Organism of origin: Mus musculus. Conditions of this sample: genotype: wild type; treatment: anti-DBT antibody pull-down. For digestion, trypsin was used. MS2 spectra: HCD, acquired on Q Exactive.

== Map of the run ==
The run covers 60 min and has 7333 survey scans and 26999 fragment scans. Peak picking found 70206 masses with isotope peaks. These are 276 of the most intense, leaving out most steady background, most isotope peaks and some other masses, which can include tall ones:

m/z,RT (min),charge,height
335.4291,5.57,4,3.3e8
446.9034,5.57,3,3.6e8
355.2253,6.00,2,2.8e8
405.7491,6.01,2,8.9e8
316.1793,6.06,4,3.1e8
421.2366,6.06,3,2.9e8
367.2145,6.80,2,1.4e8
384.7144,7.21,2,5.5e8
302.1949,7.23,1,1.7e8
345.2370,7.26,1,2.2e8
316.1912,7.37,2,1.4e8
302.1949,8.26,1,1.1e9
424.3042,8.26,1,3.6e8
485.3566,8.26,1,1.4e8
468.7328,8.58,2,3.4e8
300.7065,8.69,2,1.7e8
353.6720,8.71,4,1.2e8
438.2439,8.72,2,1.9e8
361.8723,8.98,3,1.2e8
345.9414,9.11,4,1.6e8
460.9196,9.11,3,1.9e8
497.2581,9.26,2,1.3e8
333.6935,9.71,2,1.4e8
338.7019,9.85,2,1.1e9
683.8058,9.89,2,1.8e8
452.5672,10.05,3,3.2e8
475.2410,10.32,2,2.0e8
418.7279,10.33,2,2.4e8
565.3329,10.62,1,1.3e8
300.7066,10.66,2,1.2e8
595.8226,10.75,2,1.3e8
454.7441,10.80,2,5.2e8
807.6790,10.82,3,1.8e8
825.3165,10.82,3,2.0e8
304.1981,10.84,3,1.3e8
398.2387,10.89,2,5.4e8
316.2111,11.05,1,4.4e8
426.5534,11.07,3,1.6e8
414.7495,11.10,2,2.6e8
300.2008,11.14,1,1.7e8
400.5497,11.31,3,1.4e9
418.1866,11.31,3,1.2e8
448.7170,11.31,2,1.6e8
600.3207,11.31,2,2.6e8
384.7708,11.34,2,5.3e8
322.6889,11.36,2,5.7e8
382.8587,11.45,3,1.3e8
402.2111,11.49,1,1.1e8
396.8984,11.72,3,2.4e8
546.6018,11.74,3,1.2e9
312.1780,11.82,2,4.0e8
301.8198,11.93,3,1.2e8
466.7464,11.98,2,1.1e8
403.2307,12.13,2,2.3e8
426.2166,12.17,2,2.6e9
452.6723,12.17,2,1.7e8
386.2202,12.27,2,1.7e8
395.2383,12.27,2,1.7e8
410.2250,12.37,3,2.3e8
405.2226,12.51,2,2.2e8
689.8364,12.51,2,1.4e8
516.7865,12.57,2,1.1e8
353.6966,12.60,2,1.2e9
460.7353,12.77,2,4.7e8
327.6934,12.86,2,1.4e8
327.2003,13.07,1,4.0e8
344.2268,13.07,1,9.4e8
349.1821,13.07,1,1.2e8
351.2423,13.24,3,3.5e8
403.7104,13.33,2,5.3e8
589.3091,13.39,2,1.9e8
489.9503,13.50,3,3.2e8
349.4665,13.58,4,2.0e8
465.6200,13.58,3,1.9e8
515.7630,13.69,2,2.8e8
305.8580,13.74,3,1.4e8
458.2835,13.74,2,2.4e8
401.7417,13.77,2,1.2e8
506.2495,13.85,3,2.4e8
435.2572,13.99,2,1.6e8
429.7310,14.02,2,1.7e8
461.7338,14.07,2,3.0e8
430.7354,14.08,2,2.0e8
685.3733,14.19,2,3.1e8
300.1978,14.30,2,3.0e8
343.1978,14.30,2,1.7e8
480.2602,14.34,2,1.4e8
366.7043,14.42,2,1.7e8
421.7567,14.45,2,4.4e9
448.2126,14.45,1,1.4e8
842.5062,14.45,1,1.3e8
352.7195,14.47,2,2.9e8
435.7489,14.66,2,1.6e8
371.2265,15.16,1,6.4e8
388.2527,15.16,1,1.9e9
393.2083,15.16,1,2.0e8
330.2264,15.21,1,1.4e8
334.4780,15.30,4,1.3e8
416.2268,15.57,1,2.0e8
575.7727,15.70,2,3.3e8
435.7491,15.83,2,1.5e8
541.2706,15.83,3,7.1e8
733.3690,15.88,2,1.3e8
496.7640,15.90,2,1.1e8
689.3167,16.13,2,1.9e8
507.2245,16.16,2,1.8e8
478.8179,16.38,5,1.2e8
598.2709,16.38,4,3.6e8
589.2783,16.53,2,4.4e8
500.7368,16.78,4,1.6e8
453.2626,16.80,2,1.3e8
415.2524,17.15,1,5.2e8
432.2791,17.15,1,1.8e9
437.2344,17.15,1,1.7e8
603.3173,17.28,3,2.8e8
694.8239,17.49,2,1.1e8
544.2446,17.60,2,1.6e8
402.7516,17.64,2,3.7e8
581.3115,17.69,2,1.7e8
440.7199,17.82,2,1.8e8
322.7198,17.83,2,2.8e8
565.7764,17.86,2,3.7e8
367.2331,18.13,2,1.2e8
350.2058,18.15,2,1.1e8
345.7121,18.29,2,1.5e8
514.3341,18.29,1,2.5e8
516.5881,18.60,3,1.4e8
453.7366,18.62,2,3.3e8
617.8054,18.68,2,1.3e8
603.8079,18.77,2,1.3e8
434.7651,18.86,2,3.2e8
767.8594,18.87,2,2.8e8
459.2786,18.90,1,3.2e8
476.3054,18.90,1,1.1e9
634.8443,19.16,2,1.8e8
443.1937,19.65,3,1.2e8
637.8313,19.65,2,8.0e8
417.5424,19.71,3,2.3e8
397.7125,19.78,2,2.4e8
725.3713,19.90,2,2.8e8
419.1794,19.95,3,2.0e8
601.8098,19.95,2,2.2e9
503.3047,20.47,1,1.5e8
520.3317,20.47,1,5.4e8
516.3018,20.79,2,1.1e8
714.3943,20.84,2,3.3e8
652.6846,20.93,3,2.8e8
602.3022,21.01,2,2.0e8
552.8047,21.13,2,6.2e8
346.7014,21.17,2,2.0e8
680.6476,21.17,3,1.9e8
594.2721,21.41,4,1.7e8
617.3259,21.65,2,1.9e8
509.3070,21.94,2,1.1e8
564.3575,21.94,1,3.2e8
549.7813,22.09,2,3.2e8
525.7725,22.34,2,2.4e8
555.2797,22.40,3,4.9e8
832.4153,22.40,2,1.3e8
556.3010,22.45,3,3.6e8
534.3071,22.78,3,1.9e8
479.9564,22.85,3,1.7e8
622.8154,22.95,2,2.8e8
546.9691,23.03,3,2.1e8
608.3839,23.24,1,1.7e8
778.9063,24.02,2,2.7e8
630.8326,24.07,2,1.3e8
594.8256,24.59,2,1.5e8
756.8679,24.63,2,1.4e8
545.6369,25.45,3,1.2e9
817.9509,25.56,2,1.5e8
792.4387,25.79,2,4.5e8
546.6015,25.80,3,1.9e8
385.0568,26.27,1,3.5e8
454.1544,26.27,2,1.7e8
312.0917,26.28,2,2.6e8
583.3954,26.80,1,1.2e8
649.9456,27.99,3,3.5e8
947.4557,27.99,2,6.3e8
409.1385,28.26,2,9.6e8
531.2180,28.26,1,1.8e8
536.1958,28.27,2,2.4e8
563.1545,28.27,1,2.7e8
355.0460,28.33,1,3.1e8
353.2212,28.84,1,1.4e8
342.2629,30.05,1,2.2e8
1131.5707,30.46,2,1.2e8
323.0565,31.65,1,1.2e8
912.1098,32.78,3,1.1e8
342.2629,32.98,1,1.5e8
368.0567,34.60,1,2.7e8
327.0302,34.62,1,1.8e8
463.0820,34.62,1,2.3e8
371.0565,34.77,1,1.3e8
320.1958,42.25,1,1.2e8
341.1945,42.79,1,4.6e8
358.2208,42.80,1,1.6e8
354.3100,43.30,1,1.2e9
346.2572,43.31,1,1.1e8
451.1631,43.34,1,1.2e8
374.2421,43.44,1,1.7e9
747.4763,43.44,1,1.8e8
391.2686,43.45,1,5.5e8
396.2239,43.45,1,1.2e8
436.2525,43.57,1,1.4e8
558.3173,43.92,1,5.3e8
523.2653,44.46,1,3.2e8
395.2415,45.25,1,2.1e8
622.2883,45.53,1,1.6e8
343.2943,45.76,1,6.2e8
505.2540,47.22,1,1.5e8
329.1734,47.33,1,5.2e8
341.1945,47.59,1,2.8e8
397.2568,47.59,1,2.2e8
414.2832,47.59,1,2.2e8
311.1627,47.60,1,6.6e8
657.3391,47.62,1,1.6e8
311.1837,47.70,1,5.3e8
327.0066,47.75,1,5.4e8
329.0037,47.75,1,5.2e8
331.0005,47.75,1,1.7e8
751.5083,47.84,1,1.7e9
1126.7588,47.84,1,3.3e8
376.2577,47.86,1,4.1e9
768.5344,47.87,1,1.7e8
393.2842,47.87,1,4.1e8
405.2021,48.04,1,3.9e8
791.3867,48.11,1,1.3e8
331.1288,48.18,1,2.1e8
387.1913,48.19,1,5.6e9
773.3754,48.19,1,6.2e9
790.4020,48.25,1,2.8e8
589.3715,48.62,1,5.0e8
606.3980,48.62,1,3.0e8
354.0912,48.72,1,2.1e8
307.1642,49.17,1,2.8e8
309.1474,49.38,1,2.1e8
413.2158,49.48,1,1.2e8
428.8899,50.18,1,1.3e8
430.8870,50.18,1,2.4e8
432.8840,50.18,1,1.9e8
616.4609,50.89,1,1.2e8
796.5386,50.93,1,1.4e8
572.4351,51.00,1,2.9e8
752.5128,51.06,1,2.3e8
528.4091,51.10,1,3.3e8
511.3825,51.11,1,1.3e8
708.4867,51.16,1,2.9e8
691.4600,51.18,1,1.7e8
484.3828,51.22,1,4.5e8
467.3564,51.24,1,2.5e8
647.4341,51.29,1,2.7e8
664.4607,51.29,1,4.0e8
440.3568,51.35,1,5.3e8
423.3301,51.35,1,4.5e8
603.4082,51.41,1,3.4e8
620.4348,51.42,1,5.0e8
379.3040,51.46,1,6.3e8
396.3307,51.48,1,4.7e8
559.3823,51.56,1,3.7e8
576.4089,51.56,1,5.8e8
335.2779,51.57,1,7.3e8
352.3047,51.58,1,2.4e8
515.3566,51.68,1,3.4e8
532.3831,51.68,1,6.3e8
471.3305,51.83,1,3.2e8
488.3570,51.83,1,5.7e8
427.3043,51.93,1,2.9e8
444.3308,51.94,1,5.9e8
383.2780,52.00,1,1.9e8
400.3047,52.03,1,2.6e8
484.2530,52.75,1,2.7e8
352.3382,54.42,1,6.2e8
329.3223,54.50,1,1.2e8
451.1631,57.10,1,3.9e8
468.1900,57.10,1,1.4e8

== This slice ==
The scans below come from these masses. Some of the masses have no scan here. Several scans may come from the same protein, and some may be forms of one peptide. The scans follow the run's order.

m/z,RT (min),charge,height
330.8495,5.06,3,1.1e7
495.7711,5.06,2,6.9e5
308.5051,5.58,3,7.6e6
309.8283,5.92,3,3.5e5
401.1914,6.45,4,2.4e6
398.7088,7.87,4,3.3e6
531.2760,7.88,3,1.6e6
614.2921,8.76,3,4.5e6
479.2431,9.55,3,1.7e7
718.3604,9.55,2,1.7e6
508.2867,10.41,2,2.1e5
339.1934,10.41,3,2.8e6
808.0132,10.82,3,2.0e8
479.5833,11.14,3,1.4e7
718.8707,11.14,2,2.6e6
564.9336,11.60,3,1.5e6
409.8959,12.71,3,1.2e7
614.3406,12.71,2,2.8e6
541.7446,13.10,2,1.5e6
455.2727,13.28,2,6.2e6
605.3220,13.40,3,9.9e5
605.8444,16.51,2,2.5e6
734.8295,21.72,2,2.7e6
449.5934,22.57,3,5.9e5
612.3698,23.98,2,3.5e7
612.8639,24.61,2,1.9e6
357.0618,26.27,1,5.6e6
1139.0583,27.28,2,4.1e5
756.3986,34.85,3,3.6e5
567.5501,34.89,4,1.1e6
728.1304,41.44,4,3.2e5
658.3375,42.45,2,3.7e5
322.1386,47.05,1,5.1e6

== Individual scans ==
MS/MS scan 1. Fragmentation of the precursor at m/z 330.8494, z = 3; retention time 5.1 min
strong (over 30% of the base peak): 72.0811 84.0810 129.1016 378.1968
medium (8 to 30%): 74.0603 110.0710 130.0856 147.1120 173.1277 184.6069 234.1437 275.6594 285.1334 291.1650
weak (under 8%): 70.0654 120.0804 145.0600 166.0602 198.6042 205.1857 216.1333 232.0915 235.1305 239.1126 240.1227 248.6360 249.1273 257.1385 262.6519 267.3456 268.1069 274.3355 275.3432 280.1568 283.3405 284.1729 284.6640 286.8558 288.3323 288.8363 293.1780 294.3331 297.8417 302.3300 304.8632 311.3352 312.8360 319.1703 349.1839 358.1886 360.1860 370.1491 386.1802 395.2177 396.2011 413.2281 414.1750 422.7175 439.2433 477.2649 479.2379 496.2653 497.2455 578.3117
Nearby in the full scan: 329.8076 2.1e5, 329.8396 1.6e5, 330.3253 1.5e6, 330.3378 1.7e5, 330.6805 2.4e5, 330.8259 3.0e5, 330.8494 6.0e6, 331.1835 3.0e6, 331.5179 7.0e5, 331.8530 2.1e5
Labelled peaks: 147.1120 [y1 +K] | 74.0603 [y1 2+] | 234.1437 [y2 +S] | 291.1650 [y3 +G] | 378.1968 [y4 +S] | 477.2649 [y5 +V] | 578.3117 [y6 +T] | 358.1886 [y7 2+ +H] | 413.2281 [b3 +KFH] | 422.7175 [b8 2+] | 129.1016 [y1-H2O] | 130.0856 [y1-NH3] | 216.1333 [y2-H2O] | 360.1860 [y4-H2O] | 349.1839 [y7-H2O 2+] | 395.2177 [b3-H2O] | 396.2011 [b3-NH3] | 198.6042 [b3-NH3 2+] | 496.2653 [b4-H2O] | 497.2455 [b4-NH3] | 248.6360 [b4-H2O 2+] | 249.1273 [b4-NH3 2+] | 145.0600 [int SG] | 232.0915 [int SGS] | 239.1126 [int HT] | 257.1385 [int FH-CO] | 285.1334 [int FH] | 386.1802 [int FHT] | 72.0811 [imm V] | 84.0810 [imm K-NH3] | 110.0710 [imm H] | 120.0804 [imm F]
Putative peptide: KFHTVSGSK 99%

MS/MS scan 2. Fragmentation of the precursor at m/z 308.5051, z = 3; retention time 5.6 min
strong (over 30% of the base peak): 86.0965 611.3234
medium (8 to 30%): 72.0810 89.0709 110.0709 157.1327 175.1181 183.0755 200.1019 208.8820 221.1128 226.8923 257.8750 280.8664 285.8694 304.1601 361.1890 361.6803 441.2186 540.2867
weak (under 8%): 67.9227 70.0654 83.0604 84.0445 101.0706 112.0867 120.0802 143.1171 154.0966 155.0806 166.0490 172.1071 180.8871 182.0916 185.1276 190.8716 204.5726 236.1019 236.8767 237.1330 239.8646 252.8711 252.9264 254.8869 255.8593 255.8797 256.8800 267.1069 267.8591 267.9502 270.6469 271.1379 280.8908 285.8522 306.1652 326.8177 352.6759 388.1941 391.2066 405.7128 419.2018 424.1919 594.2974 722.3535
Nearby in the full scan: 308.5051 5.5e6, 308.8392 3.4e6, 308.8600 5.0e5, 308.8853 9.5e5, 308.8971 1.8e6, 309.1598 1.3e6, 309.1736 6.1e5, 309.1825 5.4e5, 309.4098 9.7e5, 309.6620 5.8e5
Labelled peaks: 175.1181 [y1 +R] | 304.1601 [y2 +E] | 441.2186 [y3 +H] | 221.1128 [y3 2+] | 540.2867 [y4 +V] | 270.6469 [y4 2+] | 611.3234 [y5 +A] | 306.1652 [y5 2+] | 405.7128 [y7 2+ +AQ] | 185.1276 [b2 +LA] | 424.1919 [y3-NH3] | 594.2974 [y5-NH3] | 722.3535 [y6-NH3] | 361.1890 [y6-H2O 2+] | 361.6803 [y6-NH3 2+] | 157.1327 [a2] | 172.1071 [int AQ-CO] | 200.1019 [int AQ] | 237.1330 [int VH] | 267.1069 [int HE] | 271.1379 [int AQA] | 72.0810 [imm V] | 84.0445 [imm E-H2O] | 86.0965 [imm L/I] | 101.0706 [imm Q] | 110.0709 [imm H] | 112.0867 [imm R-NH3]
Putative peptide: LAQAVHER 99%

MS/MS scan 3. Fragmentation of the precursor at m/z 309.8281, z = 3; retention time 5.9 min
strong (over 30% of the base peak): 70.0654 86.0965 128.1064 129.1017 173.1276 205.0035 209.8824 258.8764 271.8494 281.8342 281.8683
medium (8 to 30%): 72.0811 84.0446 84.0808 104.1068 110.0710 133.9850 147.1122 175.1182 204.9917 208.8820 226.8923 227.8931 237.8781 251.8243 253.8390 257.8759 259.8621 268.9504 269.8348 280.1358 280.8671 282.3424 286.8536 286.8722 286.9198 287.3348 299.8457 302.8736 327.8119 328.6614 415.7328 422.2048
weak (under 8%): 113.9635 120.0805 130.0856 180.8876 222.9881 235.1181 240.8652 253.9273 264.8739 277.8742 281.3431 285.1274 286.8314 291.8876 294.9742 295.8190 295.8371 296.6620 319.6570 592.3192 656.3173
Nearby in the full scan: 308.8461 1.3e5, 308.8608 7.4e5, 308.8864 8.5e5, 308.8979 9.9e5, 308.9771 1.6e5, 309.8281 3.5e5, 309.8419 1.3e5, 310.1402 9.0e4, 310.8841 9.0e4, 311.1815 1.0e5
Labelled peaks: 147.1122 [y1 +K] | 422.2048 [y4 +GAM(ox)] | 280.1358 [y5 2+ +H] | 656.3173 [y6 +P] | 328.6614 [y6 2+] | 129.1017 [y1-H2O] | 130.0856 [y1-NH3] | 592.3192 [y6-CH4SO] | 296.6620 [y6-CH4SO 2+] | 70.0654 [imm P] | 84.0808 [imm K-NH3] | 86.0965 [imm L/I] | 110.0710 [imm H]
Putative peptide: ASLPHGAM(ox)K 95%

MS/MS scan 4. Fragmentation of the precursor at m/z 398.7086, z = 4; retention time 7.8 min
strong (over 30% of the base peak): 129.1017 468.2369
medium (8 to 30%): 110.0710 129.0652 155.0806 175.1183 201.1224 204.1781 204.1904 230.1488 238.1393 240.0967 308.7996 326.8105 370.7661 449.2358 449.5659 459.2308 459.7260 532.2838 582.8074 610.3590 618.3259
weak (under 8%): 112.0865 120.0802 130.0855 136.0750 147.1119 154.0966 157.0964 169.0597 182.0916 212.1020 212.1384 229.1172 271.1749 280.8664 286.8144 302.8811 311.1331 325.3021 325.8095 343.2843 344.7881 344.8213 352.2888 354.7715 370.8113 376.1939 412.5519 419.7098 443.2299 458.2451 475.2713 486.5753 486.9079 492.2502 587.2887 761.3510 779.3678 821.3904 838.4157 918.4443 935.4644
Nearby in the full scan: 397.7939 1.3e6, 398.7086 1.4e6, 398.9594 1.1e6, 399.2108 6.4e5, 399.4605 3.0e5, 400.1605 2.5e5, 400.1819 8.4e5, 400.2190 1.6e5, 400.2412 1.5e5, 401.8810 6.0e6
Labelled peaks: 175.1183 [y1 +R] | 130.0855 [y3 3+ +GR] | 475.2713 [y4 +S] | 238.1393 [y4 2+] | 376.1939 [y6 2+ +FE] | 838.4157 [y7 +S] | 419.7098 [y7 2+] | 935.4644 [y8 +P] | 468.2369 [y8 2+] | 532.2838 [y9 2+ +K] | 582.8074 [y10 2+ +T] | 618.3259 [y11 2+ +A] | 412.5519 [y11 3+] | 229.1172 [b2 +VE] | 458.2451 [y4-NH3] | 587.2887 [y5-NH3] | 821.3904 [y7-NH3] | 918.4443 [y8-NH3] | 459.2308 [y8-H2O 2+] | 459.7260 [y8-NH3 2+] | 201.1224 [a2] | 212.1384 [int TK-H2O] | 230.1488 [int TK] | 112.0865 [imm R-NH3] | 120.0802 [imm F]
Putative peptide: VEQATKPSFESGRR 99%

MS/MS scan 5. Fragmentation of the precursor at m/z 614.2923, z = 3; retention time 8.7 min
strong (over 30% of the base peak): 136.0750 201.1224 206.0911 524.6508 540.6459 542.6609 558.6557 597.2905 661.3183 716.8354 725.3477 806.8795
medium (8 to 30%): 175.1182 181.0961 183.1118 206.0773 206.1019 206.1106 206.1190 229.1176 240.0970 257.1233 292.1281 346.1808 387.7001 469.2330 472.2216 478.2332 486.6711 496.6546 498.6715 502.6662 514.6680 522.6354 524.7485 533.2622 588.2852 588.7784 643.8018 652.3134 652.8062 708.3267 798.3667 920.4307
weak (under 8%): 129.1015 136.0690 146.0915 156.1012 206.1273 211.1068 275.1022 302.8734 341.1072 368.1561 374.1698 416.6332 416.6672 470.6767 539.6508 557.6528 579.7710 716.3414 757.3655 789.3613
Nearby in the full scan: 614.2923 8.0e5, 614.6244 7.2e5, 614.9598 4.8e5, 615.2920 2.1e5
Labelled peaks: 175.1182 [y1 +R] | 346.1808 [y3 +GN] | 387.7001 [y8 2+] | 469.2330 [y9 2+ +Y] | 533.2622 [y10 2+ +Q] | 597.2905 [y11 2+ +Q] | 661.3183 [y12 2+ +Q] | 725.3477 [y13 2+ +Q] | 806.8795 [y14 2+ +Y] | 229.1176 [b2 +EV] | 757.3655 [y8-NH3] | 920.4307 [y9-NH3] | 524.7485 [y10-NH3 2+] | 588.2852 [y11-H2O 2+] | 588.7784 [y11-NH3 2+] | 652.3134 [y12-H2O 2+] | 652.8062 [y12-NH3 2+] | 716.3414 [y13-H2O 2+] | 716.8354 [y13-NH3 2+] | 798.3667 [y14-NH3 2+] | 211.1068 [b2-H2O] | 374.1698 [b3-H2O] | 201.1224 [a2] | 257.1233 [int QQ] | 292.1281 [int YQ] | 136.0750 [imm Y]
Putative peptide: EVYQQQQYGSGGR(me)GNR 80%

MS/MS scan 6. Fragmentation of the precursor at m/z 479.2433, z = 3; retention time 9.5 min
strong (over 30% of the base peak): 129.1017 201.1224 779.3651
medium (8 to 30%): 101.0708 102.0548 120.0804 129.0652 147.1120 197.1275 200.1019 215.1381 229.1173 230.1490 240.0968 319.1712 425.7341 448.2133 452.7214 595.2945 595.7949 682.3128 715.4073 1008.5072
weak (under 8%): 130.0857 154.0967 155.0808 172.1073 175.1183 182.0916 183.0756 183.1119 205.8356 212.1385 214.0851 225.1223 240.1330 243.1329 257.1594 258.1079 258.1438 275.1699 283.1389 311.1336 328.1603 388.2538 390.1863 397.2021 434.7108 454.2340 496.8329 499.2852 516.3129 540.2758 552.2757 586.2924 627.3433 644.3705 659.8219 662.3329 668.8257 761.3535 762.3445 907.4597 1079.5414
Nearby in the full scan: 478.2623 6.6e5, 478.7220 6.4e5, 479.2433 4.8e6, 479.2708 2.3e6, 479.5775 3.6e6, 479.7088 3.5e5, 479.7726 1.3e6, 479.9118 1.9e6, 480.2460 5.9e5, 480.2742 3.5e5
Relative to scan 4, this peptide measures about 156.10 Da lighter. Shared peaks include scan 4's b2 and y1. Moved by the same mass, divided by the ion's charge: scan 4's y4 to 319.1712 (y3 here), y7 to 682.3128 (y6 here), y8 to 779.3651 (y7 here), y8 2+ to 390.1863 (y7 2+ here), y9 2+ to 454.2340 (y8 2+ here).
Labelled peaks: 175.1183 [y1 +R] | 319.1712 [y3 +SG] | 448.2133 [y4 +E] | 682.3128 [y6 +SF] | 779.3651 [y7 +P] | 390.1863 [y7 2+] | 907.4597 [y8 +K] | 454.2340 [y8 2+] | 1008.5072 [y9 +T] | 1079.5414 [y10 +A] | 540.2758 [y10 2+] | 668.8257 [y12 2+ +EQ] | 229.1173 [b2 +VE] | 761.3535 [y7-H2O] | 762.3445 [y7-NH3] | 595.7949 [y11-NH3 2+] | 659.8219 [y12-H2O 2+] | 201.1224 [a2] | 172.1073 [int QA-CO] | 200.1019 [int QA] | 212.1385 [int TK-H2O] | 230.1490 [int TK] | 240.0968 [int EQ-H2O] | 258.1079 [int EQ] | 101.0708 [imm Q] | 102.0548 [imm E] | 120.0804 [imm F]
Putative peptide: VEQATKPSFESGR 99%

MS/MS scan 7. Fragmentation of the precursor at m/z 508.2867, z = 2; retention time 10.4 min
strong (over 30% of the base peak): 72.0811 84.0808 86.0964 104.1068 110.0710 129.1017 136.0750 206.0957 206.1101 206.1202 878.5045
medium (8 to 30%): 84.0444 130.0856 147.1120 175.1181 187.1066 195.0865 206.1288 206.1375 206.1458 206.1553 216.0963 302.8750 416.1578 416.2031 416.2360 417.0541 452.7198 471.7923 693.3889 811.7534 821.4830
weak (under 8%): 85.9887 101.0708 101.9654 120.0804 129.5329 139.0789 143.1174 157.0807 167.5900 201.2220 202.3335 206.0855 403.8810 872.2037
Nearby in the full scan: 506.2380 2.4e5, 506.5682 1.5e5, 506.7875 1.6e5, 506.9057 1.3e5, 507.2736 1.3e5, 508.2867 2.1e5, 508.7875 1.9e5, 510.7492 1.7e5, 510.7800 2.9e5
Labelled peaks: 175.1181 [y1 +R] | 693.3889 [y5] | 821.4830 [y6 +K] | 878.5045 [y7 +G] | 195.0865 [b2 +HG] | 84.0444 [imm E-H2O] | 84.0808 [imm K-NH3] | 86.0964 [imm L/I] | 110.0710 [imm H] | 136.0750 [imm Y]
Putative peptide: HGKYELLR 95%

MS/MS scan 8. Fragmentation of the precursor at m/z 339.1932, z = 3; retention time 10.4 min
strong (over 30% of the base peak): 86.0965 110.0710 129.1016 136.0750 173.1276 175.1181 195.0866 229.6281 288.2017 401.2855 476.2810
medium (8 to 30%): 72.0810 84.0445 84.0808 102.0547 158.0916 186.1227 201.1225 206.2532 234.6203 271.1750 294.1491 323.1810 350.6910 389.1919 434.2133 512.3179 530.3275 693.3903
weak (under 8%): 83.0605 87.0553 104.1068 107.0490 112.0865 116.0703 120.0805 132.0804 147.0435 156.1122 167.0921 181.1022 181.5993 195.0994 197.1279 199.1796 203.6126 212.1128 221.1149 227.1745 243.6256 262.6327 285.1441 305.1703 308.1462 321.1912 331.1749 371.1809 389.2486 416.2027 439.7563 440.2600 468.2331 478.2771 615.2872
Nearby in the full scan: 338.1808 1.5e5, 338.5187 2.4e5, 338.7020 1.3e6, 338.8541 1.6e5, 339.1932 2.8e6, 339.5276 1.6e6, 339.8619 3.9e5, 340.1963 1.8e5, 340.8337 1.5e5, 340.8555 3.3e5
Same neutral mass as scan 7, at another charge and at about the same time. Shared peaks include scan 7's b2, y1 and y5.
Labelled peaks: 175.1181 [y1 +R] | 288.2017 [y2 +L] | 401.2855 [y3 +L] | 530.3275 [y4 +E] | 693.3903 [y5 +Y] | 439.7563 [y7 2+ +GK] | 195.0866 [b2 +HG] | 323.1810 [b3 +K] | 243.6256 [b4 2+ +Y] | 615.2872 [b5 +E] | 308.1462 [b5 2+] | 158.0916 [y1-NH3] | 271.1750 [y2-NH3] | 512.3179 [y4-H2O] | 305.1703 [b3-H2O] | 468.2331 [b4-H2O] | 234.6203 [b4-H2O 2+] | 167.0921 [a2] | 186.1227 [int GK] | 199.1796 [int LL-CO] | 227.1745 [int LL] | 84.0445 [imm E-H2O] | 84.0808 [imm K-NH3] | 86.0965 [imm L/I] | 102.0547 [imm E] | 110.0710 [imm H] | 112.0865 [imm R-NH3] | 136.0750 [imm Y]
Putative peptide: HGKYELLR 99%

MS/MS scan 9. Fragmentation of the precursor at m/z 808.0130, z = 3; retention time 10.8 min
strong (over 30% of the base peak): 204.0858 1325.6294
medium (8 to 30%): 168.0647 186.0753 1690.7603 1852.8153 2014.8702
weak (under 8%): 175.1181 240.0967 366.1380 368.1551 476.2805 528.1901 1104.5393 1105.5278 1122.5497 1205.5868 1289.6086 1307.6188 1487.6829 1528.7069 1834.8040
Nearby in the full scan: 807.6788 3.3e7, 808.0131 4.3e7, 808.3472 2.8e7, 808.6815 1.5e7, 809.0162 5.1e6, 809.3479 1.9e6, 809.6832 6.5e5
Labelled peaks: 175.1181 [y1 +R] | 476.2805 [y4 +STI] | 240.0967 [b2-H2O] | 368.1551 [b3-H2O] | 168.0647 [ox HexNAc-2H2O] | 186.0753 [ox HexNAc-H2O] | 204.0858 [ox HexNAc] | 366.1380 [ox HexHexNAc] | 528.1901 [ox Hex2HexNAc] | 1122.5497 [Y0] | 1325.6294 [Y1] | 1528.7069 [Y2] | 1690.7603 [Y3] | 1852.8153 [Y4] | 2014.8702 [Y5]
Putative peptide: EQQFN(HexNAc4Hex3)STIR isolated at M+1 90%

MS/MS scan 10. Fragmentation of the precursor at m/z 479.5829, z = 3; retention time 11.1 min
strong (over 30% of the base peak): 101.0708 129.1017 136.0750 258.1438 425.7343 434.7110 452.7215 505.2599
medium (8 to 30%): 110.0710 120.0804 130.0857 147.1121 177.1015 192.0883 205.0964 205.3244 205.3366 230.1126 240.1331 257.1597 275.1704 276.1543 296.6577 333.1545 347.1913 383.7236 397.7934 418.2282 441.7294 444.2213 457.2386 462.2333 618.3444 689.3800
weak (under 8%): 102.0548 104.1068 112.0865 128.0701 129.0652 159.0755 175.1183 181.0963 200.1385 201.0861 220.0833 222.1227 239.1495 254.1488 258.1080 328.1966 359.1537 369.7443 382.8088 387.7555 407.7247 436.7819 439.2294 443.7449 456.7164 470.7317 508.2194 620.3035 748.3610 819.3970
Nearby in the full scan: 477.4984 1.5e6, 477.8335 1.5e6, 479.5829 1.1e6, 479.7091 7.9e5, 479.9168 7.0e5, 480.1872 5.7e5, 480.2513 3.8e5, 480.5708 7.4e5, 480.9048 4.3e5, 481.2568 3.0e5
Labelled peaks: 147.1121 [y1 +K] | 276.1543 [y2 +E] | 347.1913 [y3 +A] | 418.2282 [y4 +A] | 505.2599 [y5 +S] | 618.3444 [y6 +L] | 689.3800 [y7 +A] | 200.1385 [b2 +AK] | 328.1966 [b3 +Q] | 457.2386 [b4 +E] | 620.3035 [b5 +Y] | 748.3610 [b6 +Q] | 819.3970 [b7 +A] | 129.1017 [y1-H2O] | 130.0857 [y1-NH3] | 258.1438 [y2-H2O] | 439.2294 [b4-H2O] | 230.1126 [int SAA] | 359.1537 [int SAAE] | 101.0708 [imm Q] | 102.0548 [imm E] | 136.0750 [imm Y]
Putative peptide: AKQEYQALSAAEK 99%

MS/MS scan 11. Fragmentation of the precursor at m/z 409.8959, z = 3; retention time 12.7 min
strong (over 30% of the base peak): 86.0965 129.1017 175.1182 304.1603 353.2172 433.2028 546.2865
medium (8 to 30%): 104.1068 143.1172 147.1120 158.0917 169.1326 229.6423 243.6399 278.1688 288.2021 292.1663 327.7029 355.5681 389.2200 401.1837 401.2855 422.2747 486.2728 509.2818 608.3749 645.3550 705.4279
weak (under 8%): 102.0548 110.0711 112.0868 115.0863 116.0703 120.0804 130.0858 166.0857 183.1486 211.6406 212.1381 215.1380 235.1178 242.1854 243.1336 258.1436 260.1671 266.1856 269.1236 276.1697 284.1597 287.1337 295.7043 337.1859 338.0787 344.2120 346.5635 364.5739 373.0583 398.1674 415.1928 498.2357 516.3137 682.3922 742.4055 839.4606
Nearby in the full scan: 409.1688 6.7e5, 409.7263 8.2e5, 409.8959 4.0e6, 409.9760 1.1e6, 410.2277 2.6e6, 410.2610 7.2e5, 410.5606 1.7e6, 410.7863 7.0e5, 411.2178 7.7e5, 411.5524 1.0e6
Labelled peaks: 175.1182 [y1 +R] | 304.1603 [y2 +E] | 433.2028 [y3 +E] | 546.2865 [y4 +L] | 645.3550 [y5 +V] | 742.4055 [y6 +P] | 839.4606 [y7 +P] | 242.1854 [b2 +LK] | 389.2200 [b3 +M(ox)] | 486.2728 [b4 +P] | 243.6399 [b4 2+] | 292.1663 [b5 2+ +P] | 682.3922 [b6 +V] | 158.0917 [y1-NH3] | 287.1337 [y2-NH3] | 415.1928 [y3-H2O] | 422.2747 [b4-CH4SO] | 215.1380 [int LE-CO] | 243.1336 [int LE] | 86.0965 [imm L/I] | 102.0548 [imm E] | 112.0868 [imm R-NH3]
Putative peptide: LKM(ox)PPVLEER 98%

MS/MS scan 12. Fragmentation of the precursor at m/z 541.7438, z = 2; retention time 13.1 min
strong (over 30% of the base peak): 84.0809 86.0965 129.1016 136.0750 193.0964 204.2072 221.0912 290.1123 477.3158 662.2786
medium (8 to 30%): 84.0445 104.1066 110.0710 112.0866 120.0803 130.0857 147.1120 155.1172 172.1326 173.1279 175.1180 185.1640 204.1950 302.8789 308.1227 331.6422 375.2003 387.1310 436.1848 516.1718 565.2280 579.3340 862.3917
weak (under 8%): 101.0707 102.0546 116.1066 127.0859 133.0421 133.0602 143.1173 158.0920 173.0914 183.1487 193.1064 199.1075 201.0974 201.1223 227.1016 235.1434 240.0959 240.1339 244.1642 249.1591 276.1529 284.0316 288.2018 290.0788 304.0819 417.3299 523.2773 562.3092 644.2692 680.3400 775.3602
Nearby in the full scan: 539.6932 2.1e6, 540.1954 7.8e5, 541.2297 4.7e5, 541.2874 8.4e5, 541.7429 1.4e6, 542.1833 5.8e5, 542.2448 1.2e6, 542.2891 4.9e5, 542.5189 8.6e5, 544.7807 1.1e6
Labelled peaks: 147.1120 [y1 +K] | 276.1529 [y2 +Q(deam)] | 436.1848 [y3 +C(cam)] | 565.2280 [y4 +E] | 662.2786 [y5 +P] | 331.6422 [y5 2+] | 775.3602 [y6 +I] | 862.3917 [y7 +S] | 221.0912 [b2 +GY] | 308.1227 [b3 +S] | 129.1016 [y1-H2O] | 130.0857 [y1-NH3] | 644.2692 [y5-H2O] | 290.1123 [b3-H2O] | 193.0964 [a2] | 173.1279 [int SI-CO] | 199.1075 [int PE-CO] | 201.1223 [int SI] | 227.1016 [int PE] | 290.0788 [int EC(cam)] | 387.1310 [int PEC(cam)] | 516.1718 [int PEC(cam)Q(deam)] | 84.0445 [imm E-H2O] | 84.0809 [imm K-NH3] | 86.0965 [imm L/I] | 102.0546 [imm E] | 133.0421 [imm C(cam)] | 136.0750 [imm Y]
Putative peptide: GYSIPEC(cam)Q(deam)K 99%

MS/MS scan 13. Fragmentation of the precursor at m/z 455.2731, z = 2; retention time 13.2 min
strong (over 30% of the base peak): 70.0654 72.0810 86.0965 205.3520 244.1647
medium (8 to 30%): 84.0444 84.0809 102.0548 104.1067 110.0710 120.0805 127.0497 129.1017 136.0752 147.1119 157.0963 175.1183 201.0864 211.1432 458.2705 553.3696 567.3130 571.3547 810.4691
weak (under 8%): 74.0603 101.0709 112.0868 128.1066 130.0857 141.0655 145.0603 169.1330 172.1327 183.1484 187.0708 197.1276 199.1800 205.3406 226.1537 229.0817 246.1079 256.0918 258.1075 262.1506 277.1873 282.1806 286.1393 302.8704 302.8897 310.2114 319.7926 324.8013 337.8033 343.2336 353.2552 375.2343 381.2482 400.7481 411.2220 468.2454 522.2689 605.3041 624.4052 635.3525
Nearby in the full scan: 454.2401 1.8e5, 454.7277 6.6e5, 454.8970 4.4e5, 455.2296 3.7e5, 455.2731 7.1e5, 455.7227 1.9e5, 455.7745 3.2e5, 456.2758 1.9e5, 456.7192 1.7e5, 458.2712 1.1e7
Labelled peaks: 147.1119 [y1 +K] | 244.1647 [y2 +P] | 343.2336 [y3 +V] | 553.3696 [y5 +PL] | 277.1873 [y5 2+] | 624.4052 [y6 +A] | 810.4691 [y8 +GE] | 157.0963 [b2 +VG] | 286.1393 [b3 +E] | 567.3130 [b6 +APL] | 130.0857 [y1-NH3] | 226.1537 [y2-H2O] | 129.1017 [a2] | 169.1330 [int VP-CO] | 183.1484 [int PL-CO] | 187.0708 [int GE] | 197.1276 [int VP] | 201.0864 [int EA] | 211.1432 [int PL] | 258.1075 [int GEA] | 282.1806 [int APL] | 310.2114 [int PLV] | 381.2482 [int APLV] | 411.2220 [int EAPL] | 70.0654 [imm P] | 72.0810 [imm V] | 84.0444 [imm E-H2O] | 84.0809 [imm K-NH3] | 86.0965 [imm L/I] | 102.0548 [imm E]
Putative peptide: VGEAPLVPK 99%

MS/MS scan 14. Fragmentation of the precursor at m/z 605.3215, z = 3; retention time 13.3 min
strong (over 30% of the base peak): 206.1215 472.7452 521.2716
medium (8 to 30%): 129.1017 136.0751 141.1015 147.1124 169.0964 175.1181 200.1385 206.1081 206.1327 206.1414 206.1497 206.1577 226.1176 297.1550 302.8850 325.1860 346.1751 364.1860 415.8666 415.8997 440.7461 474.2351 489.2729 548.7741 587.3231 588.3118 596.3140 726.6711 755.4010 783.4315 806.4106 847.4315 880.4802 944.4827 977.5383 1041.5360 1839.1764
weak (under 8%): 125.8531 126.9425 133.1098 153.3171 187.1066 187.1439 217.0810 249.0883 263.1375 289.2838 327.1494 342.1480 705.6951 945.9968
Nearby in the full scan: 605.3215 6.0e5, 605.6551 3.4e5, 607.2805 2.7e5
Labelled peaks: 147.1124 [y1 +K] | 847.4315 [y7] | 944.4827 [y8 +P] | 472.7452 [y8 2+] | 1041.5360 [y9 +P] | 521.2716 [y9 2+] | 169.0964 [b2 +AP] | 297.1550 [b3 +Q] | 129.1017 [y1-H2O] | 200.1385 [y2-H2O] | 783.4315 [y7-CH4SO] | 880.4802 [y8-CH4SO] | 440.7461 [y8-CH4SO 2+] | 977.5383 [y9-CH4SO] | 489.2729 [y9-CH4SO 2+] | 755.4010 [b7-H2O] | 141.1015 [a2] | 325.1860 [int PQV] | 346.1751 [int VYT-H2O] | 364.1860 [int VYT] | 136.0751 [imm Y]
Putative peptide: APQVYTIPPPKEQM(ox)AK 35%

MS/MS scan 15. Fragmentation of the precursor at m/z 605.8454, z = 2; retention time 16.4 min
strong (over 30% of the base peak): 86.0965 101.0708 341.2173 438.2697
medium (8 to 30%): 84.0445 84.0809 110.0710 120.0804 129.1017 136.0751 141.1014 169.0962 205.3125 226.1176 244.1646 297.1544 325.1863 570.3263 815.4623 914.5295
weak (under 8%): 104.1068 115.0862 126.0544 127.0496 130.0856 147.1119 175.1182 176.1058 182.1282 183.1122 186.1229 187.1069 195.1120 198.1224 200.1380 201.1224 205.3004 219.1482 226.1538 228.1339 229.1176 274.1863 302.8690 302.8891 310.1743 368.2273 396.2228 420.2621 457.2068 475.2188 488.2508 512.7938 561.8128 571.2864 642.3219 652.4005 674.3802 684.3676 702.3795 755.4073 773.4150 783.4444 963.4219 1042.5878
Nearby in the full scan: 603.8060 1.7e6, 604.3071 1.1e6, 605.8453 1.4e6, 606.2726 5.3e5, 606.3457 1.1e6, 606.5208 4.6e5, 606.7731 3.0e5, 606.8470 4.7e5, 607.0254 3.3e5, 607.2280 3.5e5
Labelled peaks: 147.1119 [y1 +K] | 244.1646 [y2 +P] | 341.2173 [y3 +P] | 438.2697 [y4 +P] | 652.4005 [y6 +TI] | 815.4623 [y7 +Y] | 914.5295 [y8 +V] | 1042.5878 [y9 +Q] | 570.3263 [y10 2+ +P] | 169.0962 [b2 +AP] | 297.1544 [b3 +Q] | 396.2228 [b4 +V] | 773.4150 [b7 +YTI] | 129.1017 [y1-H2O] | 130.0856 [y1-NH3] | 226.1538 [y2-H2O] | 420.2621 [y4-H2O] | 512.7938 [y9-H2O 2+] | 561.8128 [y10-NH3 2+] | 642.3219 [b6-H2O] | 755.4073 [b7-H2O] | 141.1014 [a2] | 368.2273 [a4] | 195.1120 [int PP] | 198.1224 [int PQ-CO] | 200.1380 [int QV-CO] | 226.1176 [int PQ] | 228.1339 [int QV] | 325.1863 [int PQV] | 488.2508 [int PQVY] | 702.3795 [int PQVYTI] | 84.0445 [imm Q-NH3] | 84.0809 [imm K-NH3] | 86.0965 [imm L/I] | 101.0708 [imm Q] | 136.0751 [imm Y]
Putative peptide: APQVYTIPPPK 99%

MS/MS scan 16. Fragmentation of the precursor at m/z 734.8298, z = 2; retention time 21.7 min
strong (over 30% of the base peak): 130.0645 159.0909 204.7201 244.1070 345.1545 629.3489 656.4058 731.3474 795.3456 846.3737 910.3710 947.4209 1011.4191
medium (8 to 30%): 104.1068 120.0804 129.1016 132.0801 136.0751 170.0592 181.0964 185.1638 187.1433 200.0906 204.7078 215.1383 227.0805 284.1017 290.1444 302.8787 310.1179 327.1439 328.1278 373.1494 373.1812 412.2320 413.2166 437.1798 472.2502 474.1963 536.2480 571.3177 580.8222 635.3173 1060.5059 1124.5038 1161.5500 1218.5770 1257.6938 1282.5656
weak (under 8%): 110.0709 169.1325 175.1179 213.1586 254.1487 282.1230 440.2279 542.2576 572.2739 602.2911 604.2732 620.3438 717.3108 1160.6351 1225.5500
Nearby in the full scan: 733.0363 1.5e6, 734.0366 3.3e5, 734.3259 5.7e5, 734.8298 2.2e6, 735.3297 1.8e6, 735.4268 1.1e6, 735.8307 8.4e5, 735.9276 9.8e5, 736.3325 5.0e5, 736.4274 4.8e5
Labelled peaks: 290.1444 [y2 +RD] | 437.1798 [y3 +M(ox)] | 536.2480 [y4 +V] | 635.3173 [y5 +V] | 795.3456 [y6 +C(cam)] | 910.3710 [y7 +D] | 1011.4191 [y8 +T] | 1124.5038 [y9 +L] | 1225.5500 [y10 +T] | 1282.5656 [y11 +G] | 244.1070 [b2 +WG] | 345.1545 [b3 +T] | 373.1812 [y3-CH4SO] | 472.2502 [y4-CH4SO] | 571.3177 [y5-CH4SO] | 731.3474 [y6-CH4SO] | 846.3737 [y7-CH4SO] | 947.4209 [y8-CH4SO] | 1060.5059 [y9-CH4SO] | 1161.5500 [y10-CH4SO] | 604.2732 [y10-H2O 2+] | 1218.5770 [y11-CH4SO] | 327.1439 [b3-H2O] | 440.2279 [b4-H2O] | 474.1963 [int DC(cam)VV] | 159.0909 [imm W]
Putative peptide: WGTLTDC(cam)VVM(ox)RD 99%

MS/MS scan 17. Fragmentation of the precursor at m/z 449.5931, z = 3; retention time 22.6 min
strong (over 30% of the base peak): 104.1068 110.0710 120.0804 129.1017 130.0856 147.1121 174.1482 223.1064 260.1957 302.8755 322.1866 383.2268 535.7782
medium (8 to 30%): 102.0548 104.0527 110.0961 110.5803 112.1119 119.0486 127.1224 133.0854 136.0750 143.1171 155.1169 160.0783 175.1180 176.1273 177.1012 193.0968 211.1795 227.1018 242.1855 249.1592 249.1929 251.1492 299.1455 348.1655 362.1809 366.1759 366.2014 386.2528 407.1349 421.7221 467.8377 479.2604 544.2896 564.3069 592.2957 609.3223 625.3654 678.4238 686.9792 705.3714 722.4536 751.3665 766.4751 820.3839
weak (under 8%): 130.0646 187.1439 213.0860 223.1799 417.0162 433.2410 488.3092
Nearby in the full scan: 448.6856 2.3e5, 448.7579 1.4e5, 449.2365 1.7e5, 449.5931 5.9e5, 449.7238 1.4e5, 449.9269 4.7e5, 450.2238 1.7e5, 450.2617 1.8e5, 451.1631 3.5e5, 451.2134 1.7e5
Labelled peaks: 147.1121 [y1 +K] | 260.1957 [y2 +I] | 488.3092 [y4 +LD] | 625.3654 [y5 +H] | 322.1866 [y8 3+ +PEL] | 155.1169 [b1 +(+26)-K] | 383.2268 [b3 +LD] | 609.3223 [b5 +PE] | 544.2896 [b9 2+] | 129.1017 [y1-H2O] | 130.0856 [y1-NH3] | 242.1855 [y2-H2O] | 366.2014 [b3-NH3] | 592.2957 [b5-NH3] | 421.7221 [b7-NH3 2+] | 535.7782 [b9-NH3 2+] | 127.1224 [a1] | 366.1759 [int HLD] | 479.2604 [int LHLD] | 102.0548 [imm E] | 110.0710 [imm H]
Putative peptide: (+26)-KLDPELHLDIK 90%

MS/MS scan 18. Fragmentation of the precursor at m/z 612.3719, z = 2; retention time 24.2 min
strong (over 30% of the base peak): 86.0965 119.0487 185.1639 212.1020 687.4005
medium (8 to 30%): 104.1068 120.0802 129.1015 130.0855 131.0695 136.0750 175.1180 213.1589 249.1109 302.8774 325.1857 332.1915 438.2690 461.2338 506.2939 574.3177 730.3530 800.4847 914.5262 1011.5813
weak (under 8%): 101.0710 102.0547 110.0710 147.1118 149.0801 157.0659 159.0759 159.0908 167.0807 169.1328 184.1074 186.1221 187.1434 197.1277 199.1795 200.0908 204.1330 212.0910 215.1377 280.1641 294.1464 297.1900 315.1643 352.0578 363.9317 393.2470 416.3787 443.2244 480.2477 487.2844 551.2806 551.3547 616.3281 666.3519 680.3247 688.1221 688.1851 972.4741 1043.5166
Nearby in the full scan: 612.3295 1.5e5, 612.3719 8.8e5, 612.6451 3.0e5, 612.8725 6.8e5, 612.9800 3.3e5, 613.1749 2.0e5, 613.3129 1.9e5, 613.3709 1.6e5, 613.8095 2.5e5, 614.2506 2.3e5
Labelled peaks: 147.1118 [y1 +K] | 204.1330 [y2 +G] | 332.1915 [y3 +Q] | 461.2338 [y4 +E] | 574.3177 [y5 +L] | 687.4005 [y6 +L] | 800.4847 [y7 +I] | 914.5262 [y8 +N] | 1011.5813 [y9 +P] | 506.2939 [y9 2+] | 213.1589 [b2 +IV] | 129.1015 [y1-H2O] | 130.0855 [y1-NH3] | 186.1221 [y2-H2O] | 315.1643 [y3-NH3] | 443.2244 [y4-H2O] | 185.1639 [a2] | 169.1328 [int VP-CO] | 184.1074 [int PN-CO] | 197.1277 [int VP] | 212.1020 [int PN] | 325.1857 [int PNI] | 438.2690 [int PNIL] | 551.3547 [int PNILL] | 86.0965 [imm L/I] | 101.0710 [imm Q] | 102.0547 [imm E]
Putative peptide: IVPNILLEQGK 99%
Likely interfering peptide: TIRPM(ox)DIEAIEASVM(ox)K/3 at m/z 612.64, with 215.1377 [b2] | 294.1464 [y2] | 480.2477 [y4] | 551.2806 [y5] | 680.3247 [y6] | 730.3530 [b6] | 972.4741 [b8] | 1043.5166 [b9]

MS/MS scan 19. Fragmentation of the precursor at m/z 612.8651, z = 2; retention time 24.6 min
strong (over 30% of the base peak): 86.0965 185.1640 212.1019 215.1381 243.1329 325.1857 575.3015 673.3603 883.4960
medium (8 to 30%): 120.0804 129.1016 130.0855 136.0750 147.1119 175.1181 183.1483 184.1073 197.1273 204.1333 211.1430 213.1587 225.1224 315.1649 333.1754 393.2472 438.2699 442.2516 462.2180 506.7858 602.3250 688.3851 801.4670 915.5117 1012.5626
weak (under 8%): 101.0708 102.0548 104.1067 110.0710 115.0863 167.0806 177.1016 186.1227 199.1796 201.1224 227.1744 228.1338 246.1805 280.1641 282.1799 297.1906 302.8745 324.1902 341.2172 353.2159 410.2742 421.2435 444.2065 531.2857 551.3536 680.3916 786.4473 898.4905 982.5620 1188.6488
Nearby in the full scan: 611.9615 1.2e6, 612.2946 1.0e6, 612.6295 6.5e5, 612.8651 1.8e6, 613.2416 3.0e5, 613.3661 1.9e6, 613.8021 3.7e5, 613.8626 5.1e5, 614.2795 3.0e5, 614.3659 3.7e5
Relative to scan 18, the neutral mass is about 0.99 Da heavier. Shared peaks include scan 18's b2, y1 and y2. Moved by the same mass: scan 18's y3 to 333.1754, y4 to 462.2180, y5 to 575.3015, y6 to 688.3851, y7 to 801.4670.
Labelled peaks: 147.1119 [y1 +K] | 204.1333 [y2 +G] | 333.1754 [y3 +Q(deam)] | 462.2180 [y4 +E] | 575.3015 [y5 +L] | 688.3851 [y6 +L] | 801.4670 [y7 +I] | 915.5117 [y8 +N] | 1012.5626 [y9 +P] | 506.7858 [y9 2+] | 213.1587 [b2 +IV] | 129.1016 [y1-H2O] | 130.0855 [y1-NH3] | 186.1227 [y2-H2O] | 315.1649 [y3-H2O] | 444.2065 [y4-H2O] | 898.4905 [y8-NH3] | 185.1640 [a2] | 184.1073 [int PN-CO] | 197.1273 [int VP] | 199.1796 [int IL-CO] | 212.1019 [int PN] | 215.1381 [int LE-CO] | 225.1224 [int LE-H2O] | 227.1744 [int IL] | 228.1338 [int NI] | 243.1329 [int LE] | 325.1857 [int PNI] | 341.2172 [int NIL] | 438.2699 [int PNIL] | 551.3536 [int PNILL] | 680.3916 [int PNILLE] | 86.0965 [imm L/I] | 102.0548 [imm E]
Putative peptide: IVPNILLEQ(deam)GK 99%

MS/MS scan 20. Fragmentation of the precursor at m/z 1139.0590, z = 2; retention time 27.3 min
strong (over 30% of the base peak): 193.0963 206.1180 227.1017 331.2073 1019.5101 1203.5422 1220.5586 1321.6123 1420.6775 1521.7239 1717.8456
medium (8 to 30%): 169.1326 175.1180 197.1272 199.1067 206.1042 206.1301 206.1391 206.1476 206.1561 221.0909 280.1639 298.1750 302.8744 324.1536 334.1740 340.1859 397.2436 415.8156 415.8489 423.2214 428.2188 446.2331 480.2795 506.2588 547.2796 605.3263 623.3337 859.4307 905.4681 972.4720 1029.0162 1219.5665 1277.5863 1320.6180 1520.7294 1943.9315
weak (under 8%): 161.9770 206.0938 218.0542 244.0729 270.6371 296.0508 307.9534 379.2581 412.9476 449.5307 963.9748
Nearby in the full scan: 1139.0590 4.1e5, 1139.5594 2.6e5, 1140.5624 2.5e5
Labelled peaks: 175.1180 [y1 +R] | 331.2073 [y3 +GV] | 1420.6775 [y13] | 1521.7239 [y14 +T] | 1717.8456 [y16 +PV] | 859.4307 [y16 2+] | 1943.9315 [y18 +PE] | 1029.0162 [y19 2+ +L] | 221.0909 [b2 +GY] | 334.1740 [b3 +L] | 972.4720 [b9] | 428.2188 [y4-NH3] | 193.0963 [a2] | 280.1639 [int PVT-H2O] | 298.1750 [int PVT] | 324.1536 [int PEP] | 340.1859 [int LPE] | 423.2214 [int PEPV]
Putative peptide: GYLPEPVTDTWNSGTLTNGVR 40%

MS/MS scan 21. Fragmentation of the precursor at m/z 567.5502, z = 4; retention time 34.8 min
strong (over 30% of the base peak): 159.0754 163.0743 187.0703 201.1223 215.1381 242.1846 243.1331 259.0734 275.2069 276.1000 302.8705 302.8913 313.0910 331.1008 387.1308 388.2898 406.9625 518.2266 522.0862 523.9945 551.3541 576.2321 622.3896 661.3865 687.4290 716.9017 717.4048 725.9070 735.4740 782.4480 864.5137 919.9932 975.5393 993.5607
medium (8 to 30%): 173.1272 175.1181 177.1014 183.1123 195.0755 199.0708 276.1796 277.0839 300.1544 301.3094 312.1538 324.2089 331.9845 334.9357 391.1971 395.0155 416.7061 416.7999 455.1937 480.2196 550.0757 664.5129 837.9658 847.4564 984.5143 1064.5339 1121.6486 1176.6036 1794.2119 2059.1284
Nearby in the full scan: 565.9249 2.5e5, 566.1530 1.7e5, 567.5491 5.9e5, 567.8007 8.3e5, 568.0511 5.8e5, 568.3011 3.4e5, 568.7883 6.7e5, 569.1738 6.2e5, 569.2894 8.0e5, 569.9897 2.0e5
Labelled peaks: 275.2069 [y2 +KK] | 388.2898 [y3 +L] | 551.3541 [y4 +Y] | 276.1796 [y4 2+] | 622.3896 [y5 +A] | 735.4740 [y6 +L] | 864.5137 [y7 +E] | 993.5607 [y8 +E] | 1121.6486 [y9 +K] | 661.3865 [y11 2+ +SL] | 725.9070 [y12 2+ +E] | 782.4480 [y13 2+ +I] | 919.9932 [y15 2+ +M(ox)Q] | 984.5143 [y16 2+ +E] | 187.0703 [b2 +AD] | 300.1544 [b3 +L] | 576.2321 [b5 +EM(ox)] | 975.5393 [y8-H2O] | 716.9017 [y12-H2O 2+] | 837.9658 [y14-NH3 2+] | 159.0754 [a2] | 173.1272 [int SL-CO] | 183.1123 [int SL-H2O] | 201.1223 [int SL] | 215.1381 [int LE-CO] | 242.1846 [int LK] | 243.1331 [int LE] | 259.0734 [int EM(ox)-H2O] | 276.1000 [int M(ox)Q] | 277.0839 [int EM(ox)] | 518.2266 [int LEM(ox)Q] | 717.4048 [y12-H2O 2+ iso1]
Putative peptide: ADLEM(ox)QIESLKEELAYLKK 99%

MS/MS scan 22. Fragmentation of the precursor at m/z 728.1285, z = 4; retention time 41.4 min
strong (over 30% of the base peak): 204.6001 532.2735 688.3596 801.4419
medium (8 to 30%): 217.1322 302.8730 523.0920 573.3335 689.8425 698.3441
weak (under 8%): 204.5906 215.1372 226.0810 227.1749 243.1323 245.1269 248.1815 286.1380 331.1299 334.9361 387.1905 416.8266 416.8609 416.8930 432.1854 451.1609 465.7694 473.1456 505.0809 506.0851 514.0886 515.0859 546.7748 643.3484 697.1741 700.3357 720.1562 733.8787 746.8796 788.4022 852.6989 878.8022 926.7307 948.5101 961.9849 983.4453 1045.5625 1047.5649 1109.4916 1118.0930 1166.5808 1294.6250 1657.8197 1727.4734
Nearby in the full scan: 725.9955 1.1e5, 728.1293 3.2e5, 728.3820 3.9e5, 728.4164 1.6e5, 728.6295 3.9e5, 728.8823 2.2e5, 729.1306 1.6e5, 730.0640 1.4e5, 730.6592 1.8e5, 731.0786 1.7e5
Labelled peaks: 573.3335 [y5] | 688.3596 [y6 +N(deam)] | 801.4419 [y7 +L] | 948.5101 [y8 +F] | 1045.5625 [y9 +P] | 286.1380 [b3 +LGD] | 1166.5808 [b11] | 1294.6250 [b12 +Q] | 698.3441 [b13 2+ +T]
Putative peptide: LGDPAEYAHLVQTIIENPFLN(deam)GEVIR 90%

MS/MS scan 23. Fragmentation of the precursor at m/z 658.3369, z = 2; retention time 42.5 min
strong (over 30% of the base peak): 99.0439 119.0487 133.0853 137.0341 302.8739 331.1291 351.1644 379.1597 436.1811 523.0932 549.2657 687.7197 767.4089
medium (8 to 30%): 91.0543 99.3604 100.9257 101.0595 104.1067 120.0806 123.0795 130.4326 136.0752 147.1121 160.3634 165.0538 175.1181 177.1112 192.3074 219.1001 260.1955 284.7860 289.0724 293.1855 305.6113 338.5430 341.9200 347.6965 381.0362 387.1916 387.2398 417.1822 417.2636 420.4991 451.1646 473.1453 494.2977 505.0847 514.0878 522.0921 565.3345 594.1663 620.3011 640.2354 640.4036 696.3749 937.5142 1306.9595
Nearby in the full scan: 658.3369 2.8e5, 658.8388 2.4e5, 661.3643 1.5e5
Labelled peaks: 147.1121 [y1 +K] | 260.1955 [y2 +L] | 494.2977 [y4 +SF] | 565.3345 [y5 +A] | 696.3749 [y6 +M] | 767.4089 [y7 +A] | 937.5142 [y9 +GL] | 379.1597 [b4] | 436.1811 [b5 +G] | 549.2657 [b6 +L] | 620.3011 [b7 +A] | 351.1644 [a4] | 120.0806 [imm F]
Putative peptide: GGELGLAMASFLK plus a sodium ion in place of a proton (+21.982 Da), site not determined 90%

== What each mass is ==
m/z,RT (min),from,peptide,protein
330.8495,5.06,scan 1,KFHTVSGSK,Hnrnpab
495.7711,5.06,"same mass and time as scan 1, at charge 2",KFHTVSGSK,Hnrnpab
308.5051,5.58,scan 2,LAQAVHER,Acot2
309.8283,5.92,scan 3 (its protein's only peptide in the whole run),ASLPHGAM(ox)K,Hycc1 (rests on one peptide)
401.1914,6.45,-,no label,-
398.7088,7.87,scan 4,VEQATKPSFESGRR,Rbmx (or a close relative)
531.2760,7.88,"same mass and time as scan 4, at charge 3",VEQATKPSFESGRR,Rbmx (or a close relative)
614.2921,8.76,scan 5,EVYQQQQYGSGGR(me)GNR (uncertain),"Hnrnpab, if the peptide is right"
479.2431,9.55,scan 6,VEQATKPSFESGR,Rbmx (or a close relative)
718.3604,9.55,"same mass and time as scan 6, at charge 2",VEQATKPSFESGR,Rbmx (or a close relative)
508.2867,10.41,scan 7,HGKYELLR,Mrps22
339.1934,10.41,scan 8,HGKYELLR,Mrps22
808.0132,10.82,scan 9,EQQFN(HexNAc4Hex3)STIR isolated at M+1,-
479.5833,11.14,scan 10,AKQEYQALSAAEK,Mrps27
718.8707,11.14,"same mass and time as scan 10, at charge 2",AKQEYQALSAAEK,Mrps27
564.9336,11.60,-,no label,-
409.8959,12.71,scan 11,LKM(ox)PPVLEER,Mrps22
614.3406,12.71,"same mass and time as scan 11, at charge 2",LKM(ox)PPVLEER,Mrps22
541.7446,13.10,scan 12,GYSIPEC(cam)Q(deam)K,Cs
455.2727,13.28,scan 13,VGEAPLVPK,C1qtnf9
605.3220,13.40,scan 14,APQVYTIPPPKEQM(ox)AK (only a guess),"Igh, if the peptide is right"
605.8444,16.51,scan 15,APQVYTIPPPK,Igh
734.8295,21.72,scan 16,WGTLTDC(cam)VVM(ox)RD,Hnrnpa3 (or a close relative)
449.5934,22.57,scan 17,(+26)-KLDPELHLDIK,Ilf2
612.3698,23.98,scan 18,IVPNILLEQGK,Cs
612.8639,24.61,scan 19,IVPNILLEQ(deam)GK,Cs
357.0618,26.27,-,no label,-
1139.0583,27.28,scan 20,GYLPEPVTDTWNSGTLTNGVR (only a guess),-
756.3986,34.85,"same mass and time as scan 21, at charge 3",ADLEM(ox)QIESLKEELAYLKK,"KRT14 of Homo sapiens (or a close relative), a contaminant"
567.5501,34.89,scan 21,ADLEM(ox)QIESLKEELAYLKK,"KRT14 of Homo sapiens (or a close relative), a contaminant"
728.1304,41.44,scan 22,LGDPAEYAHLVQTIIENPFLN(deam)GEVIR,Hsd17b10
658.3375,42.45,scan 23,"GGELGLAMASFLK and a sodium ion in place of a proton (+21.982 Da), position not fixed by the fragments",Acot2 (or a close relative)
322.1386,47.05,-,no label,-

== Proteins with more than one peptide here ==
- Scans 2 and 23: 2 peptides of Acyl-coenzyme A thioesterase 2, mitochondrial (Acot2, Q9QYR9). These scans cover residues 161-168 and 275-287 of its 453 residues. 1 of the peptides could also come from a close relative.
- Scans 4 and 6: 2 peptides of RNA-binding motif protein, X chromosome (Rbmx, Q9WV02). These scans cover residues 81-94 of its 391 residues. Each could also come from a close relative.
- Scans 7, 8 and 11: 2 peptides of Small ribosomal subunit protein mS22 (Mrps22, Q9CXW2). These scans cover residues 125-134 and 255-262 of its 359 residues.
- Scans 12, 18 and 19: 2 peptides of Citrate synthase, mitochondrial (Cs, Q9CZU6). These scans cover residues 95-103 and 383-393 of its 464 residues.